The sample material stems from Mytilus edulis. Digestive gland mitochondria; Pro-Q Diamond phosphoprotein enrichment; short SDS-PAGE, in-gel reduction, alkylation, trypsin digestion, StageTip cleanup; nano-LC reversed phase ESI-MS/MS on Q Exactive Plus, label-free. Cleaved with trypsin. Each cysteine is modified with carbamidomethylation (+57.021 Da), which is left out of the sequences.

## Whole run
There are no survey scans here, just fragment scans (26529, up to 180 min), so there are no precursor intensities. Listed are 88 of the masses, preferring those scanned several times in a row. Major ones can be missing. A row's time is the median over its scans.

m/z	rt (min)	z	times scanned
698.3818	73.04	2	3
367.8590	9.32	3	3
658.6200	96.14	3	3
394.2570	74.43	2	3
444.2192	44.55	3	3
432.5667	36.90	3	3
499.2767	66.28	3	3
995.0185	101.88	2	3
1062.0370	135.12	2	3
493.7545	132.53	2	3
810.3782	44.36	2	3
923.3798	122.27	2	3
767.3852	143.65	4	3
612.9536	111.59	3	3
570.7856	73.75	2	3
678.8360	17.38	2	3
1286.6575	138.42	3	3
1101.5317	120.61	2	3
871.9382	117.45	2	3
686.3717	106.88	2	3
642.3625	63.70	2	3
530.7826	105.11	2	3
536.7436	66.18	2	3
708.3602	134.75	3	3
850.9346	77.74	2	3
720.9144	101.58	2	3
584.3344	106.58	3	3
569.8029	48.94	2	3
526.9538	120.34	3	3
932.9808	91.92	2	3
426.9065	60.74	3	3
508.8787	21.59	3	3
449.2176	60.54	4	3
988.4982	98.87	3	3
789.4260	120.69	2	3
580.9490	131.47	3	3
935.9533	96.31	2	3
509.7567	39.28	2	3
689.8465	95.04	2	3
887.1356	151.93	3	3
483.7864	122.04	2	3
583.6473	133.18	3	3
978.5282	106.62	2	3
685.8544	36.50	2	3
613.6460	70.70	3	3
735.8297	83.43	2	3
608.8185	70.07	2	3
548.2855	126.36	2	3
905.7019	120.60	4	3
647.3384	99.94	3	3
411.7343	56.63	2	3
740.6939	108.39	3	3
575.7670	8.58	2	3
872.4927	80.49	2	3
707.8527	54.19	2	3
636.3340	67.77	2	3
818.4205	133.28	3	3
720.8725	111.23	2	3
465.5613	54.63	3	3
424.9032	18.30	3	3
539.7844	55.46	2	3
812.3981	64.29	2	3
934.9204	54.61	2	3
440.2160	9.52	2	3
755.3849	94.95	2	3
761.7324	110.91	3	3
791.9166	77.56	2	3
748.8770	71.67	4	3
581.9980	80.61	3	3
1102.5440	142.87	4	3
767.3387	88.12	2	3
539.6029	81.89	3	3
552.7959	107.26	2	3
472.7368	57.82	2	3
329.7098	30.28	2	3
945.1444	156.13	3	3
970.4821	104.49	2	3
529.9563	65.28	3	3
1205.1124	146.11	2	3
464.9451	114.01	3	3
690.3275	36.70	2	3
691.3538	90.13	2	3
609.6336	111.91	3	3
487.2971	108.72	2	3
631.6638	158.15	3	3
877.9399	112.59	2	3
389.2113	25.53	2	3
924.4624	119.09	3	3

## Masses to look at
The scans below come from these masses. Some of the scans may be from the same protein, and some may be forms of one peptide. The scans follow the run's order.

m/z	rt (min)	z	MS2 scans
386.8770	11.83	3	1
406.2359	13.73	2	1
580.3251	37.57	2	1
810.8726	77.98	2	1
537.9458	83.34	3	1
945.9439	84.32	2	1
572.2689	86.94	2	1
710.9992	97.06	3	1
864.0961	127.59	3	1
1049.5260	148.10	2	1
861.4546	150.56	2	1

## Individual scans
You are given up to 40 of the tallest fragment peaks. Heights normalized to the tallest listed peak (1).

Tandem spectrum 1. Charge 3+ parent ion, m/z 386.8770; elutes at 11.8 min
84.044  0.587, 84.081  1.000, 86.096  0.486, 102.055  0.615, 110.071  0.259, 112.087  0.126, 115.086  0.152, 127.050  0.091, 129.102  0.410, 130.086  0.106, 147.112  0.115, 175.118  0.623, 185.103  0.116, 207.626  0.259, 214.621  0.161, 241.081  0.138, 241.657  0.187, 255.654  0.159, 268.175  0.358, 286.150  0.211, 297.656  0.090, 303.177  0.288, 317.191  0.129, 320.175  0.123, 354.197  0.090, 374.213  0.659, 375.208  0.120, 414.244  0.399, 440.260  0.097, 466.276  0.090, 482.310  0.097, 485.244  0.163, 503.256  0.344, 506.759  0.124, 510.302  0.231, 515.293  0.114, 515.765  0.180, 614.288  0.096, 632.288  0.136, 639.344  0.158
Fragment ions:
y_1: 175.118
y_2: 303.177
y_3: 374.213
y_4: 503.256
y_8²⁺: 515.765
y_2-NH3: 286.150
y_4-H2O: 485.244
y_5-H2O: 614.288
y_8-H2O²⁺: 506.759
b_2-NH3: 268.175
b_4-NH3: 510.302
b_4-NH3²⁺: 255.654
b_5-NH3: 639.344
b_5-NH3²⁺: 320.175
E-H2O immonium: 84.044
K-NH3 immonium: 84.081
L/I immonium: 86.096
E immonium: 102.055
R-NH3 immonium: 112.087
Candidate: KRLEEEAQR, 0.99

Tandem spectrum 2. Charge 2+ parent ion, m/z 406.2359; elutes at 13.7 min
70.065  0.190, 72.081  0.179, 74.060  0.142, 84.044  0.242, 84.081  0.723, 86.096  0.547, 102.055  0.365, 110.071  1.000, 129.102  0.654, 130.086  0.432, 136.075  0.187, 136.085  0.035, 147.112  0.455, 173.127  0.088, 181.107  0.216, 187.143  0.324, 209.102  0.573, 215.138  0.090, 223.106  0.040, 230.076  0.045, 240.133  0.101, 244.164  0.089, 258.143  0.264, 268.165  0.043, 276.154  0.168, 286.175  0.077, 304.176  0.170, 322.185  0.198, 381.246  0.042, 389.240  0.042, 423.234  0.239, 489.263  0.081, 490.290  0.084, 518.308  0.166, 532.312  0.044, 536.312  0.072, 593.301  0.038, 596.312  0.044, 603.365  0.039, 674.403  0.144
Fragment ions:
y_1: 147.112
y_2: 276.154
y_3: 389.240
y_4: 490.290
y_5: 603.365
y_6: 674.403
b_2: 209.102
b_3: 322.185
b_4: 423.234
b_5: 536.312
y_1-H2O: 129.102
y_1-NH3: 130.086
y_2-H2O: 258.143
b_3-H2O: 304.176
b_5-H2O: 518.308
a_2: 181.107
internal IT-CO: 187.143
internal IT: 215.138
internal AIT-H2O: 268.165
internal AIT: 286.175
T immonium: 74.060
E-H2O immonium: 84.044
K-NH3 immonium: 84.081
L/I immonium: 86.096
E immonium: 102.055
H immonium: 110.071
Candidate: HAITIEK, 0.99

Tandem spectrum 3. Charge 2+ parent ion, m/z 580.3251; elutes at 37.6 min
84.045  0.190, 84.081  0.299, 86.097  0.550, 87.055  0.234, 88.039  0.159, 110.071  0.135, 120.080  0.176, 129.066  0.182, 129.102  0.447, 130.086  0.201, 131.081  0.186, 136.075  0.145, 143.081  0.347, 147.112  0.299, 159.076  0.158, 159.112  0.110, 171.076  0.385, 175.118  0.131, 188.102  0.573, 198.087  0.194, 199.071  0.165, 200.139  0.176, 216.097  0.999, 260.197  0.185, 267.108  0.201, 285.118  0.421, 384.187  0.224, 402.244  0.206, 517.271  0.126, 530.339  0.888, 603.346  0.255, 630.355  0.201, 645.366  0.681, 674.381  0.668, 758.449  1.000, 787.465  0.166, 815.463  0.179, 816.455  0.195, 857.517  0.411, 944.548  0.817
Fragment ions:
y_1: 147.112
y_5: 530.339
y_6: 645.366
y_7: 758.449
y_8: 857.517
y_9: 944.548
b_2: 216.097
y_1-H2O: 129.102
y_1-NH3: 130.086
b_2-H2O: 198.087
b_2-NH3: 199.071
b_3-H2O: 285.118
b_4-H2O: 384.187
a_1: 87.055
a_2: 188.102
K-NH3 immonium: 84.081
L/I immonium: 86.097
D immonium: 88.039
Candidate: NTSVLDGGLRK, 0.99

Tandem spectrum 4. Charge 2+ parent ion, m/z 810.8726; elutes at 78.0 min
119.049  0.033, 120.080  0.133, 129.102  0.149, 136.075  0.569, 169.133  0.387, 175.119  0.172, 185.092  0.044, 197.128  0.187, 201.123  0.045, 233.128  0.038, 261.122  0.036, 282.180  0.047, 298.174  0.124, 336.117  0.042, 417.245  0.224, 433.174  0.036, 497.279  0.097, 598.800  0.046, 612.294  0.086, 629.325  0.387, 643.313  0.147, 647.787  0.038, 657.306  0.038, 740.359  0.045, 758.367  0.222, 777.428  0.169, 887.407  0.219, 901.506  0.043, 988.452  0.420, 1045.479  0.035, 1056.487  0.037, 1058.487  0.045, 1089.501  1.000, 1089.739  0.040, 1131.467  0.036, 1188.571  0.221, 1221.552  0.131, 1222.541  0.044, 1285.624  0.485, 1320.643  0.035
Fragment ions:
y_1: 175.119
y_3: 417.245
y_5: 629.325
y_6: 758.367
y_7: 887.407
y_8: 988.452
y_9: 1089.501
y_10: 1188.571
y_11: 1285.624
y_11²⁺: 643.313
b_3: 336.117
b_4: 433.174
y_5-NH3: 612.294
y_6-H2O: 740.359
internal PV-CO: 169.133
internal PV: 197.128
internal VT: 201.123
internal YP-CO: 233.128
internal YP: 261.122
internal PVT: 298.174
internal PVTTEE: 657.306
Y immonium: 136.075
Candidate: DGYPVTTEEPDVE(me)R, 0.85; or something else, 0.15

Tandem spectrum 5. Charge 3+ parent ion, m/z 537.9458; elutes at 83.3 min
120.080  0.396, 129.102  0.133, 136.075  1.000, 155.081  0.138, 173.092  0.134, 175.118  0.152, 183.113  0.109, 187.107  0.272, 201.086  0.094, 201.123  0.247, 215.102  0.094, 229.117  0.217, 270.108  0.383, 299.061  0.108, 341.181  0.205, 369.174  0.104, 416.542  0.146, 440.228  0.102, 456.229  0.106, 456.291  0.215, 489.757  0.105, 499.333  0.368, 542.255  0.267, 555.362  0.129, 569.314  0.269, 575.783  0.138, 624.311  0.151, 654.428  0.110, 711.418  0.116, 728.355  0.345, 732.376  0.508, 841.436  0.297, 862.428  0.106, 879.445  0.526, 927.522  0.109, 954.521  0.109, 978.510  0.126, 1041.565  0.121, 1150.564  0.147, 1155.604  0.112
Fragment ions:
y_4: 542.255
y_6: 728.355
y_7: 841.436
y_8: 954.521
y_10: 1155.604
b_2: 229.117
y_1-H2O: 129.102
a_2: 201.123
Candidate: IDVENSLLSVHEEK, 0.99

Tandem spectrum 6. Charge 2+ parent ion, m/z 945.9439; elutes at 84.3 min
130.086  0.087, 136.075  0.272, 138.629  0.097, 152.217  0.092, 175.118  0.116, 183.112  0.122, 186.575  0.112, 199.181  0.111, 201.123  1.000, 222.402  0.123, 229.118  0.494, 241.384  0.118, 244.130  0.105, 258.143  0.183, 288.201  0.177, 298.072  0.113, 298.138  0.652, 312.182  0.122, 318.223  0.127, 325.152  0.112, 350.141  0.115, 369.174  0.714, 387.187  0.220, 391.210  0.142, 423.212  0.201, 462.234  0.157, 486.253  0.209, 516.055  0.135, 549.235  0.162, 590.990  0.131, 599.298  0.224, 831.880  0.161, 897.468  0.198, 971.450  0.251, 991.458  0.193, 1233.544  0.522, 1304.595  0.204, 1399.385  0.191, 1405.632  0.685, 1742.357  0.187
Fragment ions:
y_3: 462.234
y_4: 599.298
y_7: 971.450
y_9: 1233.544
y_10: 1304.595
y_11: 1405.632
y_14²⁺: 831.880
b_2: 229.118
b_4: 387.187
b_5: 486.253
y_1-NH3: 130.086
y_2-H2O: 258.143
b_3-H2O: 298.138
b_4-H2O: 369.174
a_2: 201.123
internal DK: 244.130
Candidate: DISAVTAFDKEDHWEK, 0.99

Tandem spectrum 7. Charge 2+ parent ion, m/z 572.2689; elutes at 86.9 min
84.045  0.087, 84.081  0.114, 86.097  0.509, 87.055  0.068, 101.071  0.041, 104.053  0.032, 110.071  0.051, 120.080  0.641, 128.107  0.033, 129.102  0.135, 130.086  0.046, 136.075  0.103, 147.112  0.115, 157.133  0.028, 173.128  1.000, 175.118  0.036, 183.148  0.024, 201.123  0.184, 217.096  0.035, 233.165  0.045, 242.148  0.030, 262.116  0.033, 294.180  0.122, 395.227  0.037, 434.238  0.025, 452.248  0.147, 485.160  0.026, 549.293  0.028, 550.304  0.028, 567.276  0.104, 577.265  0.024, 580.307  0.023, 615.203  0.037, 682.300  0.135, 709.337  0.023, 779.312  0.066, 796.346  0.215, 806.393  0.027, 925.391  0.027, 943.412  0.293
Fragment ions:
y_1: 147.112
y_2: 294.180
y_3: 395.227
y_4: 452.248
y_5: 567.276
y_6: 682.300
y_7: 796.346
y_8: 943.412
b_2: 201.123
b_5: 577.265
y_1-H2O: 129.102
y_1-NH3: 130.086
y_4-H2O: 434.238
y_7-NH3: 779.312
a_2: 173.128
internal FN: 262.116
K-NH3 immonium: 84.081
L/I immonium: 86.097
N immonium: 87.055
F immonium: 120.080
Candidate: SLFNDDGTFK, 0.99

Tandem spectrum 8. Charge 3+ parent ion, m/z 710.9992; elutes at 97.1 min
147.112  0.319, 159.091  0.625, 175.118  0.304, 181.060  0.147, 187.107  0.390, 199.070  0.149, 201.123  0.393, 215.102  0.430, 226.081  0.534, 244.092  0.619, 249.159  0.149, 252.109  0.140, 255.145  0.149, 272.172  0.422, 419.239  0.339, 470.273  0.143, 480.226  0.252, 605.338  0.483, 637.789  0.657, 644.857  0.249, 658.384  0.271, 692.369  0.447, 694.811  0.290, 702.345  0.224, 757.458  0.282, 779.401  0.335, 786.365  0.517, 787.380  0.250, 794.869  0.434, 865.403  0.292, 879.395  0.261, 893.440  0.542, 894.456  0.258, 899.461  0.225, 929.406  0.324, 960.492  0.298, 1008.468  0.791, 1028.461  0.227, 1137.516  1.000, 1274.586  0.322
Fragment ions:
y_1: 175.118
y_2: 272.172
y_3: 419.239
y_5: 605.338
y_6: 692.369
y_7: 779.401
y_8: 893.440
y_9: 1008.468
y_10: 1137.516
y_11²⁺: 637.789
y_12²⁺: 694.811
y_14²⁺: 794.869
b_2: 244.092
y_2-NH3: 255.145
y_15-NH3²⁺: 879.395
b_2-H2O: 226.081
internal SV: 187.107
internal SL: 201.123
internal NH: 252.109
W immonium: 159.091
Candidate: ENLWSLNHEDNSSSVFPR, 0.99

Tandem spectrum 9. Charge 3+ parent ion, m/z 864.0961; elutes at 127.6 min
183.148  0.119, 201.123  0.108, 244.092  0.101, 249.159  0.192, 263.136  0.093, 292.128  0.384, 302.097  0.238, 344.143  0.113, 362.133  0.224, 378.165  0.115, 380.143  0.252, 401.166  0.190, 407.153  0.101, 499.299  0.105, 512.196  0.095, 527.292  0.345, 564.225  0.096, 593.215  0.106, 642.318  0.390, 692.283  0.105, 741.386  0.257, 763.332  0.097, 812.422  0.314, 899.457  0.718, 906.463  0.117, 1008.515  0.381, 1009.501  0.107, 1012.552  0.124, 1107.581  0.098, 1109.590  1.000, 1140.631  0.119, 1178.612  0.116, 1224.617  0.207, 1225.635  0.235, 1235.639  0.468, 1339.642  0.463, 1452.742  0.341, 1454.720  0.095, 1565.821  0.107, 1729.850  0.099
Fragment ions:
y_5: 527.292
y_6: 642.318
y_7: 741.386
y_8: 812.422
y_9: 899.457
y_10: 1012.552
y_11: 1109.590
y_12: 1224.617
y_13: 1339.642
y_14: 1452.742
y_15: 1565.821
b_7: 763.332
internal LS: 201.123
internal QD: 244.092
internal VY: 263.136
internal YQ: 292.128
internal DAD: 302.097
internal LDD: 344.143
internal DVY: 378.165
internal DADV: 401.166
internal YQD: 407.153
Candidate: AVYQDADVYLLDDPLSAVDSHVGK, 0.98

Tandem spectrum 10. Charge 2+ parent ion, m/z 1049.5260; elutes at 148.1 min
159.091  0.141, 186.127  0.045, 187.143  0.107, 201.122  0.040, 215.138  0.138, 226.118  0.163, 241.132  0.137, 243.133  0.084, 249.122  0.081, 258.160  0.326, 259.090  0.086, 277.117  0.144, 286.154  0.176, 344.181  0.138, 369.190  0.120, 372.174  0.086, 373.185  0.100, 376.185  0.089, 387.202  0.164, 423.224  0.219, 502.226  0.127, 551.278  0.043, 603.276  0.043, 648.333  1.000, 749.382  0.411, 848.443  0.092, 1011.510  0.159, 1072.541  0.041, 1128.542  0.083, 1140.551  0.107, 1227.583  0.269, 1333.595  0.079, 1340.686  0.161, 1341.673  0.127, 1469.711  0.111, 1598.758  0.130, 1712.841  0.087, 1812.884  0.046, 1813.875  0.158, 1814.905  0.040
Fragment ions:
y_3: 423.224
y_4: 551.278
y_5: 648.333
y_6: 749.382
y_7: 848.443
y_8: 1011.510
y_9: 1140.551
y_10: 1227.583
y_12: 1469.711
y_13: 1598.758
y_15: 1812.884
b_2: 286.154
b_3: 387.202
b_3-H2O: 369.190
a_2: 258.160
internal TL-CO: 187.143
internal VT: 201.122
internal TL: 215.138
internal PQ: 226.118
internal LE: 243.133
internal FE-CO: 249.122
internal EE: 259.090
internal FE: 277.117
internal TLE: 344.181
internal LEE: 372.174
internal PQF: 373.185
internal PQFE: 502.226
W immonium: 159.091
Candidate: WVTLEELSEYVTPQFEK, 0.99

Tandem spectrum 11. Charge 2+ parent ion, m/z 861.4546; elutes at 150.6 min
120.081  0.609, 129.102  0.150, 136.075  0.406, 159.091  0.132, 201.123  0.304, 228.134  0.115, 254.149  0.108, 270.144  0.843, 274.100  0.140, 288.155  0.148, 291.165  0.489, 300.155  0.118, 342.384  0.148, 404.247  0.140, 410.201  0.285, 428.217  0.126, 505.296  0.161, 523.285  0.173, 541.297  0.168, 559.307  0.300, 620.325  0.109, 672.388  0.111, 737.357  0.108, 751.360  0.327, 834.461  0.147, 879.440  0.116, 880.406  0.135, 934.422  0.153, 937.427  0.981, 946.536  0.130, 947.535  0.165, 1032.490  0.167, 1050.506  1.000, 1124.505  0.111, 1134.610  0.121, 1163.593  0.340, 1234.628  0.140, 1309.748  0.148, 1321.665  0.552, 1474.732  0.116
Fragment ions:
y_3: 291.165
y_4: 404.247
y_5: 505.296
y_6: 620.325
y_7: 751.360
y_8: 880.406
y_9: 937.427
y_10: 1050.506
y_11: 1163.593
y_12: 1234.628
y_13: 1321.665
b_3: 288.155
b_6: 559.307
b_7: 672.388
y_1-H2O: 129.102
y_10-H2O: 1032.490
b_3-H2O: 270.144
b_6-H2O: 541.297
internal SL: 201.123
internal LGE: 300.155
Candidate: SSLLSAILGEMDTISGK, 0.99

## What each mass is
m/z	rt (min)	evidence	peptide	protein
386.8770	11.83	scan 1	KRLEEEAQR	Golgi resident protein GCP60 (A0A8S3QX20)
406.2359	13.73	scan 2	HAITIEK	ABCC3 (A0A8S3PTP3)
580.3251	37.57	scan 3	NTSVLDGGLRK	TST (A0A8S3TKD5)
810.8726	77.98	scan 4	DGYPVTTEEPDVE(me)R	TST (A0A8S3TKD5)
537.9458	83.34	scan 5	IDVENSLLSVHEEK	Large ribosomal subunit protein mL46 (A0A8S3QBV8)
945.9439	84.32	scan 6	DISAVTAFDKEDHWEK	Large ribosomal subunit protein mL46 (A0A8S3QBV8)
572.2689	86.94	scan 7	SLFNDDGTFK	TST (A0A8S3TKD5)
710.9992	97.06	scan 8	ENLWSLNHEDNSSSVFPR	ABCC3 (A0A8S3PTP3)
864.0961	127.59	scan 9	AVYQDADVYLLDDPLSAVDSHVGK	ABCC3 (A0A8S3PTP3)
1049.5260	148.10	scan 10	WVTLEELSEYVTPQFEK	Large ribosomal subunit protein mL46 (A0A8S3QBV8)
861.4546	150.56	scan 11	SSLLSAILGEMDTISGK	ABCC3 (A0A8S3PTP3)

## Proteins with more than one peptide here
- Scans 2, 8, 9 and 11: 4 peptides of ABCC3 (MEDL_1952, A0A8S3PTP3). These scans cover residues 175-192, 577-583, 620-636 and 716-739 of its 941 residues.
- Scans 3, 4 and 7: 3 peptides of TST (MEDL_46902, A0A8S3TKD5). These scans cover residues 126-136, 140-153 and 216-225 of its 286 residues.
- Scans 5, 6 and 10: 3 peptides of Large ribosomal subunit protein mL46 (MEDL_8385, A0A8S3QBV8). These scans cover residues 67-80, 107-122 and 252-268 of its 277 residues.